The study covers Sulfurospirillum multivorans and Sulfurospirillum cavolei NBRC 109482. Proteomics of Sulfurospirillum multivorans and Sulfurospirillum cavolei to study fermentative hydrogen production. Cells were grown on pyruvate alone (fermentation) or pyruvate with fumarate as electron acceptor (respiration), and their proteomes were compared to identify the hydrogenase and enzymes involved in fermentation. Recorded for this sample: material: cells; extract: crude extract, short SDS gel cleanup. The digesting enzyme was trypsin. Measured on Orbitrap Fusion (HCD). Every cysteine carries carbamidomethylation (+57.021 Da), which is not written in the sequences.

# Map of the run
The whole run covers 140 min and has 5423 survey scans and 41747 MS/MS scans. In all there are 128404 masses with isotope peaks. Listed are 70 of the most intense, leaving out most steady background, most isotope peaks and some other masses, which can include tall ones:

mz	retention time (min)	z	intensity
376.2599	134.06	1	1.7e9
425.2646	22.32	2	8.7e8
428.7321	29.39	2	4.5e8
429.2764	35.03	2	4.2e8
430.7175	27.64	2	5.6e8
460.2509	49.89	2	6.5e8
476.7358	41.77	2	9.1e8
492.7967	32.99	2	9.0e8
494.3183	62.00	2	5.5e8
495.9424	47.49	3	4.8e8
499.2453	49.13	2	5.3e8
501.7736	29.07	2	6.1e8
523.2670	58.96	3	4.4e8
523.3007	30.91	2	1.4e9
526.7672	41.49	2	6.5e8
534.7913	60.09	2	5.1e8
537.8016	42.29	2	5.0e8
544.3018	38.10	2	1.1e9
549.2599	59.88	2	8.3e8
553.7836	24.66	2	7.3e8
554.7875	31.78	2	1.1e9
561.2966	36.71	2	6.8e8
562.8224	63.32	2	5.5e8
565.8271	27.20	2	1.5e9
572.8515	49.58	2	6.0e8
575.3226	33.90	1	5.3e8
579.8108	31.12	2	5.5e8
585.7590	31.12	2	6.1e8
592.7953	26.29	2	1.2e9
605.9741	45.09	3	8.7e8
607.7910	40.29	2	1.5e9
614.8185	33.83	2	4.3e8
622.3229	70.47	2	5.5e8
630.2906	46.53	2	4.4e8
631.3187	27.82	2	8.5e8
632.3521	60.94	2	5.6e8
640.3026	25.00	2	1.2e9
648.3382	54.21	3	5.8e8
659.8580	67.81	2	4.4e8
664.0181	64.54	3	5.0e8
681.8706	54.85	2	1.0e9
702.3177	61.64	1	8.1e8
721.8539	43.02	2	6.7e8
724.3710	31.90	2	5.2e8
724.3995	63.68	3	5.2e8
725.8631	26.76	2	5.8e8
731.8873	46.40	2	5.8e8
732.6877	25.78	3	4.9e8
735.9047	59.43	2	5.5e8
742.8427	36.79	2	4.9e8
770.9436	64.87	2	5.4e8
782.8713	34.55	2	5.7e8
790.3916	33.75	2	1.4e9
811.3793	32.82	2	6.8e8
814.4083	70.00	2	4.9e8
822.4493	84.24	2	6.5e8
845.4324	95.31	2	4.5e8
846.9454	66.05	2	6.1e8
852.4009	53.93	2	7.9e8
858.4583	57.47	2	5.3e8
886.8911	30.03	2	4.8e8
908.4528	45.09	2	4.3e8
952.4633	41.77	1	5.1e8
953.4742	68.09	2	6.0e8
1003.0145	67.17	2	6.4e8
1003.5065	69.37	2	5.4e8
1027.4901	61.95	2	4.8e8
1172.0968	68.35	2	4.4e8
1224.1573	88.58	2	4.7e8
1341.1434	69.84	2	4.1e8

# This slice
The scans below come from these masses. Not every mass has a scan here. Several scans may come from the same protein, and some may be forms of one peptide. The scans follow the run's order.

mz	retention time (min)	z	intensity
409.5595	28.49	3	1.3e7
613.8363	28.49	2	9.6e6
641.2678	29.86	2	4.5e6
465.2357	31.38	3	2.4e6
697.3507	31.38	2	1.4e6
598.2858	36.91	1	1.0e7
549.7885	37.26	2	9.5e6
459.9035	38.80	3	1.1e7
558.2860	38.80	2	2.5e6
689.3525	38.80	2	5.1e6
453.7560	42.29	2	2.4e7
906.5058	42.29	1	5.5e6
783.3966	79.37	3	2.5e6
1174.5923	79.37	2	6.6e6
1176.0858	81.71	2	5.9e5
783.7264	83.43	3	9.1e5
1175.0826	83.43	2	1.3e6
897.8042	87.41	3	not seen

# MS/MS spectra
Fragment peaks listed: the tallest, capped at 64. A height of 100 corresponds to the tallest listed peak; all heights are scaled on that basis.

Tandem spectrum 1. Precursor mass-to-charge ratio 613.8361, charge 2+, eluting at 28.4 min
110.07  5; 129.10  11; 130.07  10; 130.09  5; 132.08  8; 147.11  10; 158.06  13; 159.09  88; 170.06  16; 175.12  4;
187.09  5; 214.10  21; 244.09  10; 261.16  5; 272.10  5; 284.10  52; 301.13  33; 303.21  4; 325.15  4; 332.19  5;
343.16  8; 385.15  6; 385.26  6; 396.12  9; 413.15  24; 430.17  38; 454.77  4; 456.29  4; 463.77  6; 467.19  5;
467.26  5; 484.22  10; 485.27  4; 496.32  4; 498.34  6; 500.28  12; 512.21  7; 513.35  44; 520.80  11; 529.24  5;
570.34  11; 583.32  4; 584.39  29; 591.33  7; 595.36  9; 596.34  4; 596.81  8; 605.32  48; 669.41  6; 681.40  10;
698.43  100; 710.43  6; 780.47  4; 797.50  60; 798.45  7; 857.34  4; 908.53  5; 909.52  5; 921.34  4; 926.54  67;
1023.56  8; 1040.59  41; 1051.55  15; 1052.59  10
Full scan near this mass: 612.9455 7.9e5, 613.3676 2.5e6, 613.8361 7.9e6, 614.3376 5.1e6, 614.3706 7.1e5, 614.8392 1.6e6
Likeliest peptide: WNEVNAPLRK, 99%
Peak identities:
129.10  y1-H2O
130.09  y1-NH3
147.11  y1
159.09  imm(W)
244.09  int NE
284.10  b2-NH3
301.13  b2
303.21  y2
325.15  int NEV-H2O
343.16  int NEV
413.15  b3-NH3
430.17  b3
454.77  y8-H2O^2+
463.77  y8^2+
496.32  y4-NH3
512.21  b4-NH3
513.35  y4
520.80  y9^2+
529.24  b4
584.39  y5
605.32  p-NH3^2+
681.40  y6-NH3
698.43  y6
780.47  y7-NH3
797.50  y7
908.53  y8-H2O
909.52  y8-NH3
926.54  y8
1023.56  y9-NH3
1040.59  y9

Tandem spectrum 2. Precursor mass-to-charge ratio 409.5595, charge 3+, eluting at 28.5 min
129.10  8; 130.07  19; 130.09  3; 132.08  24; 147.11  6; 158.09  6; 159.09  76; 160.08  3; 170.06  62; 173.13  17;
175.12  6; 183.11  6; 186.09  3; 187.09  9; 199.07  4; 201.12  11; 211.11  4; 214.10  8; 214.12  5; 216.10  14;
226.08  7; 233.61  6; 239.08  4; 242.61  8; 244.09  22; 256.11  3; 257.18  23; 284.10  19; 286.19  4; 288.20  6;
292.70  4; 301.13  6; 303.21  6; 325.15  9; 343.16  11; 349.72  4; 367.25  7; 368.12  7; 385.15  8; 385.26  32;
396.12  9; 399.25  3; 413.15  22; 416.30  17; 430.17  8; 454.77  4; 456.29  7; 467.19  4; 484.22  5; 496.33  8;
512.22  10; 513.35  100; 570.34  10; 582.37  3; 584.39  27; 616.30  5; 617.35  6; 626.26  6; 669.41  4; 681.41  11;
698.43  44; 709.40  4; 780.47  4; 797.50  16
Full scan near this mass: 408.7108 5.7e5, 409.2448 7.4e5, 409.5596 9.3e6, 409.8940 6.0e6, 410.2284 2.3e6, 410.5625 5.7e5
Same neutral mass as scan 1, in a different charge state and at about the same time. Shared peaks include scan 1's b2, b3, y1, y2, y4, y5, y6 and y7.
Likeliest peptide: WNEVNAPLRK, 99%
Peak identities:
129.10  y1-H2O
130.09  y1-NH3
147.11  y1
158.09  int NA-CO
159.09  imm(W)
186.09  int NA
214.12  int VN
216.10  int NE-CO
226.08  int NE-H2O
244.09  int NE
257.18  y4^2+
284.10  b2-NH3
286.19  y2-NH3
292.70  y5^2+
301.13  b2
303.21  y2
325.15  int NEV-H2O
343.16  int NEV
349.72  y6^2+
367.25  int PLR
399.25  y7^2+
413.15  b3-NH3
416.30  y3
430.17  b3
454.77  y8-H2O^2+
496.33  y4-NH3
512.22  b4-NH3
513.35  y4
584.39  y5
626.26  b5-NH3
681.41  y6-NH3
698.43  y6
780.47  y7-NH3
797.50  y7

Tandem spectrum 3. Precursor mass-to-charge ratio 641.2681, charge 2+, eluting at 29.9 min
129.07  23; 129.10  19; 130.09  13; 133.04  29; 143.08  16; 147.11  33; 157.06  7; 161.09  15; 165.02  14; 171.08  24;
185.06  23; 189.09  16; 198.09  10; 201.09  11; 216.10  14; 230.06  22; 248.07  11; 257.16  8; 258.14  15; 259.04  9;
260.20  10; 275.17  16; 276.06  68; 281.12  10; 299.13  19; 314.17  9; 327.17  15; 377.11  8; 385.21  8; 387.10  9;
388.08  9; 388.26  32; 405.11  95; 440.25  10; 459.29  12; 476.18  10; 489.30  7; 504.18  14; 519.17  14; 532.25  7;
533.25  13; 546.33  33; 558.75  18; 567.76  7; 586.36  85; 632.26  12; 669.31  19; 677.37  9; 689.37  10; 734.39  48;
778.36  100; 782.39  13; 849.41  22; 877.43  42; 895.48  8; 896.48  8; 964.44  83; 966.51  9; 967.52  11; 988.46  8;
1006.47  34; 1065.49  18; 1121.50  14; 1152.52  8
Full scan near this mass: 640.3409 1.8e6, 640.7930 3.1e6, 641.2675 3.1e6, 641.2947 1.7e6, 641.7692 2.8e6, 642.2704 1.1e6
Likeliest peptide: no reliable match

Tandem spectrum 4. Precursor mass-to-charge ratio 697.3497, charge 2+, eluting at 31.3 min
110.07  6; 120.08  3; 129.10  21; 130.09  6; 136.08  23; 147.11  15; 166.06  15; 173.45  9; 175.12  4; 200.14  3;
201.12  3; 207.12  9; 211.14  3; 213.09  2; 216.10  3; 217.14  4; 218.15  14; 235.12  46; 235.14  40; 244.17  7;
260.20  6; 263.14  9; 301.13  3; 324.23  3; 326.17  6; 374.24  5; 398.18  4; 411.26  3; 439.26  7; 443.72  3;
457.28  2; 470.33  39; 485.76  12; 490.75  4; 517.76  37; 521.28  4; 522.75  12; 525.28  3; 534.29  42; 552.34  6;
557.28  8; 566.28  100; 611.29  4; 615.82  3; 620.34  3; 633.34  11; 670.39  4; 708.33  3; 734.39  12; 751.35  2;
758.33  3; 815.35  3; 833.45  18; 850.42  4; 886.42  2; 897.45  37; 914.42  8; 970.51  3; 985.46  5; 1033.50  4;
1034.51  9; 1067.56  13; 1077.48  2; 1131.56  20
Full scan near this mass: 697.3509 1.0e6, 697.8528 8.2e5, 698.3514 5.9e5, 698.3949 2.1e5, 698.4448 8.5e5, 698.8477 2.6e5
Likeliest peptide: YVPHYNVM(+15.99)GVAK, 99%
Peak identities:
110.07  imm(H)
129.10  y1-H2O
130.09  y1-NH3
136.08  imm(Y)
147.11  y1
200.14  y2-H2O
201.12  y2-NH3
207.12  int PH-CO
218.15  y2
235.12  int PH
235.14  a2
263.14  b2
301.13  int HY
374.24  y4
398.18  int PHY
457.28  y5-CH4SO
485.76  y9-CH4SO^2+
517.76  y9^2+
521.28  y5
534.29  y10-CH4SO^2+
566.28  y10^2+
611.29  int PHYNV
615.82  y11^2+
620.34  y6
670.39  y7-CH4SO
734.39  y7
758.33  int PHYNVM(+15.99)
833.45  y8-CH4SO
897.45  y8
970.51  y9-CH4SO
1034.51  y9
1067.56  y10-CH4SO
1077.48  b9
1131.56  y10

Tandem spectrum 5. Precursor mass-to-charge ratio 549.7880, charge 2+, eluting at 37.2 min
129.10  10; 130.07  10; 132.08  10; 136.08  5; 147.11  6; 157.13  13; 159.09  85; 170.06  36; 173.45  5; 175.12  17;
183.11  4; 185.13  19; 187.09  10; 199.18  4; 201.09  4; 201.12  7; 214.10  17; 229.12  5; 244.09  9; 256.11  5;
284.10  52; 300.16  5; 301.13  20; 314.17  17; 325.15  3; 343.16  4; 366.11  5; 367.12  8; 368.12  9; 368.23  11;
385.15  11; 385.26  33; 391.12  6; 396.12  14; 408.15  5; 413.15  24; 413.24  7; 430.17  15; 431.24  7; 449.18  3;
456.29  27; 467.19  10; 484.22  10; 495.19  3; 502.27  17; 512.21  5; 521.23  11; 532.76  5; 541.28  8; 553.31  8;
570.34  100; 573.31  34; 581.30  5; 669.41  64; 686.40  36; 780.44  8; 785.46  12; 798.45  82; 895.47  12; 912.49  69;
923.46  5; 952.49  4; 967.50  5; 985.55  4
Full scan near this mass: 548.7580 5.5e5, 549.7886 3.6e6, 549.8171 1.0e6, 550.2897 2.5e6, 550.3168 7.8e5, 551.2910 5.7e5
Compared with scan 2, this peptide measures about 128.10 Da lighter. Shared peaks include scan 2's b2 and b3. Shifted by that mass: scan 2's y2 to 175.12 (y1 here), y4 to 385.26 (y3 here), y5 to 456.29 (y4 here), y6 to 570.34 (y5 here), y7 to 669.41 (y6 here).
Likeliest peptide: WNEVNAPLR, 99%
Peak identities:
159.09  imm(W)
175.12  y1
201.12  int EV-CO
229.12  int EV
244.09  int NE
284.10  b2-NH3
301.13  b2
325.15  int NEV-H2O
343.16  int NEV
368.23  y3-NH3
385.26  y3
413.15  b3-NH3
430.17  b3
456.29  y4
512.21  b4-NH3
541.28  p-NH3^2+
553.31  y5-NH3
570.34  y5
669.41  y6
780.44  y7-H2O
798.45  y7
895.47  y8-NH3
912.49  y8

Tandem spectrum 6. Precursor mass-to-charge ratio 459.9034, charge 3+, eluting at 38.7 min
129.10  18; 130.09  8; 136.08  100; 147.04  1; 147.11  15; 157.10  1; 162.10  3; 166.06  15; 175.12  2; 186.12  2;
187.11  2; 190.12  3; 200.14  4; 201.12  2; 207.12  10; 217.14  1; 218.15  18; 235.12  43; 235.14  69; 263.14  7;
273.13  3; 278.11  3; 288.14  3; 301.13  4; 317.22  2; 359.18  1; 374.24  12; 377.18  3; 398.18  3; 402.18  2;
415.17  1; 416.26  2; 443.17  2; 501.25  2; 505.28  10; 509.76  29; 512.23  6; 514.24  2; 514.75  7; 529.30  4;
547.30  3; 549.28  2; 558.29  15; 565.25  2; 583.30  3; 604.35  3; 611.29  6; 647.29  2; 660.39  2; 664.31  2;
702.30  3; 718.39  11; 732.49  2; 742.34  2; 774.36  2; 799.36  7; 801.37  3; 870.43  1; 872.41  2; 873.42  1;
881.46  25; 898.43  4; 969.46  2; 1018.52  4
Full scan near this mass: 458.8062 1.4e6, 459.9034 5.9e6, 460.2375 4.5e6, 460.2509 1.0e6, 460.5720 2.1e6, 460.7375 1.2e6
Relative to scan 4, this peptide measures about 16.00 Da lighter. The peaks in common include that scan's b2, y1, y2 and y4. Moved by the same mass: scan 4's y5 to 505.28, y6 to 604.35, y7 to 718.39, y8 to 881.46, y9 to 1018.52.
Likeliest peptide: YVPHYNVMGVAK, 99%
Peak identities:
129.10  y1-H2O
130.09  y1-NH3
136.08  imm(Y)
147.11  y1
157.10  int GV
200.14  y2-H2O
201.12  y2-NH3
207.12  int PH-CO
218.15  y2
235.12  int PH
235.14  a2
263.14  b2
273.13  int HY-CO
278.11  int YN
288.14  int VMG
301.13  int HY
317.22  y3
359.18  int MGVA
374.24  y4
377.18  int YNV
398.18  int PHY
402.18  int NVMG
415.17  int HYN
501.25  y9-NH3^2+
505.28  y5
509.76  y9^2+
512.23  int PHYN
514.24  int HYNV
558.29  y10^2+
604.35  y6
611.29  int PHYNV
718.39  y7
742.34  int PHYNVM
774.36  b6
873.42  b7
881.46  y8
1018.52  y9

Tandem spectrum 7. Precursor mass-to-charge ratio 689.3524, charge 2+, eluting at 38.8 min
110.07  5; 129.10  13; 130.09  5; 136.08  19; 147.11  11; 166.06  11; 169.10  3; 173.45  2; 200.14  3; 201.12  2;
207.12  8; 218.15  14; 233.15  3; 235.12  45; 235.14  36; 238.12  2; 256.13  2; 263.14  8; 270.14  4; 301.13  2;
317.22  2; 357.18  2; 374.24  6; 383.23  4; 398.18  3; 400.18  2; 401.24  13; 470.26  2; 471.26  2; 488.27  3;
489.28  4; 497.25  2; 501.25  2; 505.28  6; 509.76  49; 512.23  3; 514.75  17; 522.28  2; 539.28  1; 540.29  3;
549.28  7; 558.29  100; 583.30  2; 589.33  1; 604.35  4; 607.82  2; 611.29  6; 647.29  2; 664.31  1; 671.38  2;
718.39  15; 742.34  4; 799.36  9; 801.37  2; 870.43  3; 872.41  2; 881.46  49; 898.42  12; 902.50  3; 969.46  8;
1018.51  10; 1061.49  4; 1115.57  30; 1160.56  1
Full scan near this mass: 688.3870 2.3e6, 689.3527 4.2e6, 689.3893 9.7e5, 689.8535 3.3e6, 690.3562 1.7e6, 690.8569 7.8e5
The same neutral mass as scan 6, at another charge and at about the same time. The peaks in common include scan 6's y4, y5, y6, y7, y8, y9, y9^2+ and y10^2+.
Likeliest peptide: YVPHYNVMGVAK, 99%
Peak identities:
110.07  imm(H)
129.10  y1-H2O
130.09  y1-NH3
136.08  imm(Y)
147.11  y1
200.14  y2-H2O
201.12  y2-NH3
207.12  int PH-CO
218.15  y2
235.12  int PH
235.14  a2
263.14  b2
301.13  int HY
317.22  y3
374.24  y4
398.18  int PHY
497.25  b4
501.25  y9-NH3^2+
505.28  y5
509.76  y9^2+
512.23  int PHYN
558.29  y10^2+
604.35  y6
607.82  y11^2+
611.29  int PHYNV
718.39  y7
742.34  int PHYNVM
881.46  y8
1018.51  y9
1061.49  b9
1115.57  y10
1160.56  b10

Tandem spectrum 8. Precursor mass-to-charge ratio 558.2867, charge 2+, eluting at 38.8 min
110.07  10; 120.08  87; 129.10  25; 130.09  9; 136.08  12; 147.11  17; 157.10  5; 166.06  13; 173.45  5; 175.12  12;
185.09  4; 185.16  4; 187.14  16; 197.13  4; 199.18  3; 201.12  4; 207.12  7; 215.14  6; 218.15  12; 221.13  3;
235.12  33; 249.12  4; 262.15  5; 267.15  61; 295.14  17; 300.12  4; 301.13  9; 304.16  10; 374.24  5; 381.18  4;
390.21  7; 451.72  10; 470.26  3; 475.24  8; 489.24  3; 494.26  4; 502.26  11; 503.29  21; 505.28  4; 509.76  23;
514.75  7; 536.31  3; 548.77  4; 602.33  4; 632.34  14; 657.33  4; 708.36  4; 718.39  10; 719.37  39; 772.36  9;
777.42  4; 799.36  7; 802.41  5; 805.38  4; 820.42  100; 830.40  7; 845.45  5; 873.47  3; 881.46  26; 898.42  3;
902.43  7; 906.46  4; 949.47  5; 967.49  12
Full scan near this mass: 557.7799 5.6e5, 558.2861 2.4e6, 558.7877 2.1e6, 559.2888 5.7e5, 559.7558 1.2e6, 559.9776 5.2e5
Relative to scan 6, this peptide measures about 262.13 Da lighter. Recurring here: that scan's y1, y2, y4, y5, y7, y8 and y9^2+.
Likeliest peptide: PHYNVMGVAK, 99%
Peak identities:
110.07  imm(H)
129.10  y1-H2O
130.09  y1-NH3
136.08  imm(Y)
147.11  y1
201.12  y2-NH3
207.12  a2
218.15  y2
235.12  b2
374.24  y4
505.28  y5
509.76  y9^2+
718.39  y7
799.36  b7
881.46  y8
898.42  b8

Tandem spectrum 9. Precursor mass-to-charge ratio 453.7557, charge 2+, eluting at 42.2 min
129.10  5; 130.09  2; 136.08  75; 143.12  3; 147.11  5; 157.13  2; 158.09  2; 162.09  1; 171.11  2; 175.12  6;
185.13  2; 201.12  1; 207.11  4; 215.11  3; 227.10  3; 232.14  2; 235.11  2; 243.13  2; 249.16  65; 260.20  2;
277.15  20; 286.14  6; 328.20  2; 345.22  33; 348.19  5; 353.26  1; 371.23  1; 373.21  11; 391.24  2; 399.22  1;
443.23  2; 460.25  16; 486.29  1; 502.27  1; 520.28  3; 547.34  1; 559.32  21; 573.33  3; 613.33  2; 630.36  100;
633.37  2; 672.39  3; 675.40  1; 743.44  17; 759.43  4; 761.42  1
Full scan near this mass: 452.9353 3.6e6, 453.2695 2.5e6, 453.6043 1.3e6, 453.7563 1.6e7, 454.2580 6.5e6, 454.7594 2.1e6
Likeliest peptide: YLAVDLGR, 99%
Peak identities:
136.08  imm(Y)
143.12  int AV-CO
157.13  int LA-CO
158.09  y1-NH3
171.11  int AV
175.12  y1
185.13  int LA
215.11  y2-NH3
232.14  y2
249.16  a2
277.15  b2
286.14  int AVD
328.20  y3-NH3
345.22  y3
348.19  b3
399.22  int LAVD
443.23  y4-NH3
460.25  y4
559.32  y5
613.33  y6-NH3
630.36  y6
743.44  y7
Probably mixed in: FSVSLPEK (2+, m/z 453.75): y1 147.11, b2 235.11, y3 373.21, y4 486.29, y5 573.33, y6 672.39, y7 759.43

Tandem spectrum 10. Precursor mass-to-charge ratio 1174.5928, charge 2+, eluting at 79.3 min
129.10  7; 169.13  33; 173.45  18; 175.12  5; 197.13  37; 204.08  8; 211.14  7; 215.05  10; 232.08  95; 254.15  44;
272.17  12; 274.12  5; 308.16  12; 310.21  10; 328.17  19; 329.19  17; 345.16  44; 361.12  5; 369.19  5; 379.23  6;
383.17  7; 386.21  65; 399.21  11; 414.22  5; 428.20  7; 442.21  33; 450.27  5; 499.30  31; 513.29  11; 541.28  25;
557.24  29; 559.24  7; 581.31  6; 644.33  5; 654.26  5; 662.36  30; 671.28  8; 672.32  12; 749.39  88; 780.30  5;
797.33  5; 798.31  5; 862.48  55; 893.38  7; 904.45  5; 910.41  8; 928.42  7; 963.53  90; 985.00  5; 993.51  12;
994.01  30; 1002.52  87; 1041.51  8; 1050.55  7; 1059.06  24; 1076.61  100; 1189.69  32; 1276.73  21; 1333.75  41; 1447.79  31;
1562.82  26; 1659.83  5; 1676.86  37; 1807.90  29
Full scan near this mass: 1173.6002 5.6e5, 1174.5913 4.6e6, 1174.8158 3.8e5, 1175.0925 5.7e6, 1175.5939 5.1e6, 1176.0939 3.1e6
Likeliest peptide: ACLPVMNDNGSILTLSYLGGPR, 99%
Peak identities:
169.13  int PV-CO
175.12  y1
197.13  int PV
204.08  a2
211.14  int LP
232.08  b2
272.17  y2
274.12  int CL
310.21  int LPV
328.17  int PVM
329.19  y3
345.16  b3
361.12  int MND
369.19  y4-NH3
386.21  y4
414.22  a4
442.21  b4
499.30  y5
513.29  a5
541.28  b5
557.24  int PVMND
644.33  a6
662.36  y6
671.28  int PVMNDN
672.32  b6
749.39  y7
862.48  y8
904.45  y17^2+
963.53  y9
993.51  y19-H2O^2+
994.01  y19-NH3^2+
1002.52  y19^2+
1050.55  y20-NH3^2+
1059.06  y20^2+
1076.61  y10
1189.69  y11
1276.73  y12
1333.75  y13
1447.79  y14
1562.82  y15
1659.83  y16-NH3
1676.86  y16
1807.90  y17

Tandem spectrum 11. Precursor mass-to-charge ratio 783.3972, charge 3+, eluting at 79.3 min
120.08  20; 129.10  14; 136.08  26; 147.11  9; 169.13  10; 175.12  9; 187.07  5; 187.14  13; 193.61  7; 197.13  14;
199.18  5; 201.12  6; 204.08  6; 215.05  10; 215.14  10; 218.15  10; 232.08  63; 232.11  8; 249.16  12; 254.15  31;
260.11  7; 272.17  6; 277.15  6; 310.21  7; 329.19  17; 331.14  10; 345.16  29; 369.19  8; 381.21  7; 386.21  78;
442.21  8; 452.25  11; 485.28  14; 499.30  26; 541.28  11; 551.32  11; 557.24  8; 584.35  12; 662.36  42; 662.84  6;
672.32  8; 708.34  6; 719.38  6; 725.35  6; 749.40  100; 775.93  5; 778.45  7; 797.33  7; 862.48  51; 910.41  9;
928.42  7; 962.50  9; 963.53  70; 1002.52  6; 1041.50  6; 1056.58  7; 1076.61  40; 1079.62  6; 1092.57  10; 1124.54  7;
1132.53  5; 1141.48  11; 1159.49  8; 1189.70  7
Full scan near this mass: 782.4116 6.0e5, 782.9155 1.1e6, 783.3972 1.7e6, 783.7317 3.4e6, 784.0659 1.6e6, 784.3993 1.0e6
The same neutral mass as scan 10, at another charge and at about the same time. Recurring here: scan 10's y5, y6, y7, y8, y9, y10, y11 and y19^2+.
Likeliest peptide: ACLPVMNDNGSILTLSYLGGPR, 99%
Peak identities:
136.08  imm(Y)
169.13  int PV-CO
175.12  y1
187.14  int LT-CO
193.61  y4^2+
197.13  int PV
201.12  int SI
204.08  a2
215.14  int LT
232.08  b2
249.16  int YL-CO
272.17  y2
277.15  int YL
310.21  int LPV
329.19  y3
345.16  b3
369.19  y4-NH3
386.21  y4
442.21  b4
499.30  y5
541.28  b5
557.24  int PVMND
662.36  y6
672.32  b6
749.40  y7
862.48  y8
963.53  y9
1002.52  y19^2+
1076.61  y10
1141.48  b11-H2O
1159.49  b11
1189.70  y11

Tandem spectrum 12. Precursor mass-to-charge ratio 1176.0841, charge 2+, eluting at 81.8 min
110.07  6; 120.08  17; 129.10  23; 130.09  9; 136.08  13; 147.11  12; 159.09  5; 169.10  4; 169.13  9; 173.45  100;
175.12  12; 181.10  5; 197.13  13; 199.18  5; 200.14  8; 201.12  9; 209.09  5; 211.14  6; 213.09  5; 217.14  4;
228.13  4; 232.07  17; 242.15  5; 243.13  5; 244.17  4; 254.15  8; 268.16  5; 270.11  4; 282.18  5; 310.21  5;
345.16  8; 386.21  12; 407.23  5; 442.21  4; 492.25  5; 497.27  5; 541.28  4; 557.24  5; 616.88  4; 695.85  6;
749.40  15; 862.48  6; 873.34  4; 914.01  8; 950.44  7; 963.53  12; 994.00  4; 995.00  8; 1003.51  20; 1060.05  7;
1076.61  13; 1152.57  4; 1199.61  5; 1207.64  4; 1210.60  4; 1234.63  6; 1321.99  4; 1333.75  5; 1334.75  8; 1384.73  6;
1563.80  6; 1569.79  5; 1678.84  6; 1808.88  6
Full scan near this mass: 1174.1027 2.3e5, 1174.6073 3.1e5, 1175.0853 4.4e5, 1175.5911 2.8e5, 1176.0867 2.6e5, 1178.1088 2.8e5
Likeliest peptide: ACLPVMNDN(+0.98)GSILTLSYLGGPR at M+2, 90%
Peak identities:
136.08  imm(Y)
175.12  y1
228.13  int LGG
232.07  b2
310.21  int LPV
345.16  b3
386.21  y4
442.21  b4
541.28  b5
557.24  int PVMND
749.40  y7
862.48  y8
963.53  y9
994.00  y19-H2O^2+
1076.61  y10
1333.75  y13
1334.75  y13 13C
1563.80  y15
1808.88  y17

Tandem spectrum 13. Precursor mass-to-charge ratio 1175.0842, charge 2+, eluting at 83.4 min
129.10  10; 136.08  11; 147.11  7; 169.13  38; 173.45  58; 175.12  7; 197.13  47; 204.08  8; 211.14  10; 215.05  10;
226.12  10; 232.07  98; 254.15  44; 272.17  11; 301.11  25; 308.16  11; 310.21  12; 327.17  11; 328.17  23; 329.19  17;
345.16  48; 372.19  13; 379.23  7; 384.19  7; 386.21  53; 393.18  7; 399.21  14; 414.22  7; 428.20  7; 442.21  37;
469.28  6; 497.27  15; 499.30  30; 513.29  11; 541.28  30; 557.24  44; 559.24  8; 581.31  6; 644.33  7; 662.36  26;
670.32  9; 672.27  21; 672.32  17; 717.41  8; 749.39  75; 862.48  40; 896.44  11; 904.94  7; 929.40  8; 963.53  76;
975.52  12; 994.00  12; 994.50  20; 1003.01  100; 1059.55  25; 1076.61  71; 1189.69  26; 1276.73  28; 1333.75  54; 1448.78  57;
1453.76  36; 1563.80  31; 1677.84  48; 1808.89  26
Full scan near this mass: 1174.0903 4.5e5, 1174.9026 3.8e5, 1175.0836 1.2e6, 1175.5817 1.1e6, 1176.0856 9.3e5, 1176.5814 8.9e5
Relative to scan 10, this peptide measures about 0.98 Da heavier. The peaks in common include that scan's y6, y7, y8, y9, y10, y11, y12 and y13. Shifted by that mass, divided by the ion's charge: that scan's y14 to 1448.78, y15 to 1563.80, y16 to 1677.84, y17 to 1808.89, y17^2+ to 904.94.
Likeliest peptide: ACLPVMNDN(+0.98)GSILTLSYLGGPR, 99%
Peak identities:
136.08  imm(Y)
169.13  int PV-CO
175.12  y1
197.13  int PV
204.08  a2
211.14  int LP
232.07  b2
272.17  y2
310.21  int LPV
328.17  int PVM
329.19  y3
345.16  b3
386.21  y4
414.22  a4
442.21  b4
499.30  y5
513.29  a5
541.28  b5
557.24  int PVMND
644.33  a6
662.36  y6
672.27  int PVMNDN(+0.98)
672.32  b6
749.39  y7
862.48  y8
904.94  y17^2+
963.53  y9
994.00  y19-H2O^2+
994.50  y19-NH3^2+
1003.01  y19^2+
1059.55  y20^2+
1076.61  y10
1189.69  y11
1276.73  y12
1333.75  y13
1448.78  y14
1563.80  y15
1677.84  y16
1808.89  y17

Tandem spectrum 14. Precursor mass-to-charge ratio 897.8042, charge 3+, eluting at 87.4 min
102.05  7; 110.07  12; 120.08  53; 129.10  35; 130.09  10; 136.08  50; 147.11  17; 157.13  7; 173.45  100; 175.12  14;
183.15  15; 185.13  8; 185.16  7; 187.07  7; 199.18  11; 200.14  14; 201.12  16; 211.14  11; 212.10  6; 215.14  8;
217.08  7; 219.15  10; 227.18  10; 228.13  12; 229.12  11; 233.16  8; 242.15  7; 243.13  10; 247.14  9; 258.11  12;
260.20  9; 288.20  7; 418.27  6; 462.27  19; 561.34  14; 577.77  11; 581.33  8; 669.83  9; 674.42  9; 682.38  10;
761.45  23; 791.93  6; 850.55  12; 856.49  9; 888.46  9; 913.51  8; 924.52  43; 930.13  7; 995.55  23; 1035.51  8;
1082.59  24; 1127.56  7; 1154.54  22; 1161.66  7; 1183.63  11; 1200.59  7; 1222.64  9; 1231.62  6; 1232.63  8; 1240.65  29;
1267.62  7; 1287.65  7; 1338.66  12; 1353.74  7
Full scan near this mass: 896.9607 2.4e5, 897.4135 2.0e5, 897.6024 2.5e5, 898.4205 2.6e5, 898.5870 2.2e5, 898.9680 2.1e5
Likeliest peptide: FVDTTKEAFDIALGTSAYSLVSLSR, 99%
Peak identities:
102.05  imm(E)
120.08  imm(F)
136.08  imm(Y)
157.13  int IA-CO
175.12  y1
185.13  int IA
201.12  int SL
217.08  int DT
219.15  a2
229.12  int DI
242.15  int ALG
247.14  b2
462.27  y4
561.34  y5
577.77  b10^2+
669.83  b12^2+
674.42  y6
761.45  y7
924.52  y8
995.55  y9
1082.59  y10
1154.54  b10
1183.63  y11
1222.64  y12-H2O
1240.65  y12
1267.62  b11
1338.66  b12
1353.74  y13

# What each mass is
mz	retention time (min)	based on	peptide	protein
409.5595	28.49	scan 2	WNEVNAPLRK	fabI
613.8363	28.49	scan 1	WNEVNAPLRK	fabI
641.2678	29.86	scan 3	unlabelled	-
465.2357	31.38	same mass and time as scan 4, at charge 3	YVPHYNVM(+15.99)GVAK	fabI
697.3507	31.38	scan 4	YVPHYNVM(+15.99)GVAK	fabI
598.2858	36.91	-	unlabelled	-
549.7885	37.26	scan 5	WNEVNAPLR	fabI
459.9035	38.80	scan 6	YVPHYNVMGVAK	fabI
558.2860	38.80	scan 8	PHYNVMGVAK	fabI
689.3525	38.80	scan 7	YVPHYNVMGVAK	fabI
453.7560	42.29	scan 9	YLAVDLGR	fabI
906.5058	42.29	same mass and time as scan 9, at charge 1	YLAVDLGR	fabI
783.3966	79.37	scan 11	ACLPVMNDNGSILTLSYLGGPR	fabI
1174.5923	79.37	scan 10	ACLPVMNDNGSILTLSYLGGPR	fabI
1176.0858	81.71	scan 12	ACLPVMNDN(+0.98)GSILTLSYLGGPR at M+2	fabI
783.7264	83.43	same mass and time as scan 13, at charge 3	ACLPVMNDN(+0.98)GSILTLSYLGGPR	fabI
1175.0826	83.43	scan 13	ACLPVMNDN(+0.98)GSILTLSYLGGPR	fabI
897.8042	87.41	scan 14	FVDTTKEAFDIALGTSAYSLVSLSR	fabI

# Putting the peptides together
- Scans 1, 2, 4, 5, 6, 7, 8, 9, 10, 11, 12, 13 and 14: 7 peptides of Enoyl-[acyl-carrier-protein] reductase [NADH] (fabI, A0AA86AJH2). These scans cover residues 103-161, 170-177 and 207-216 of its 273 residues.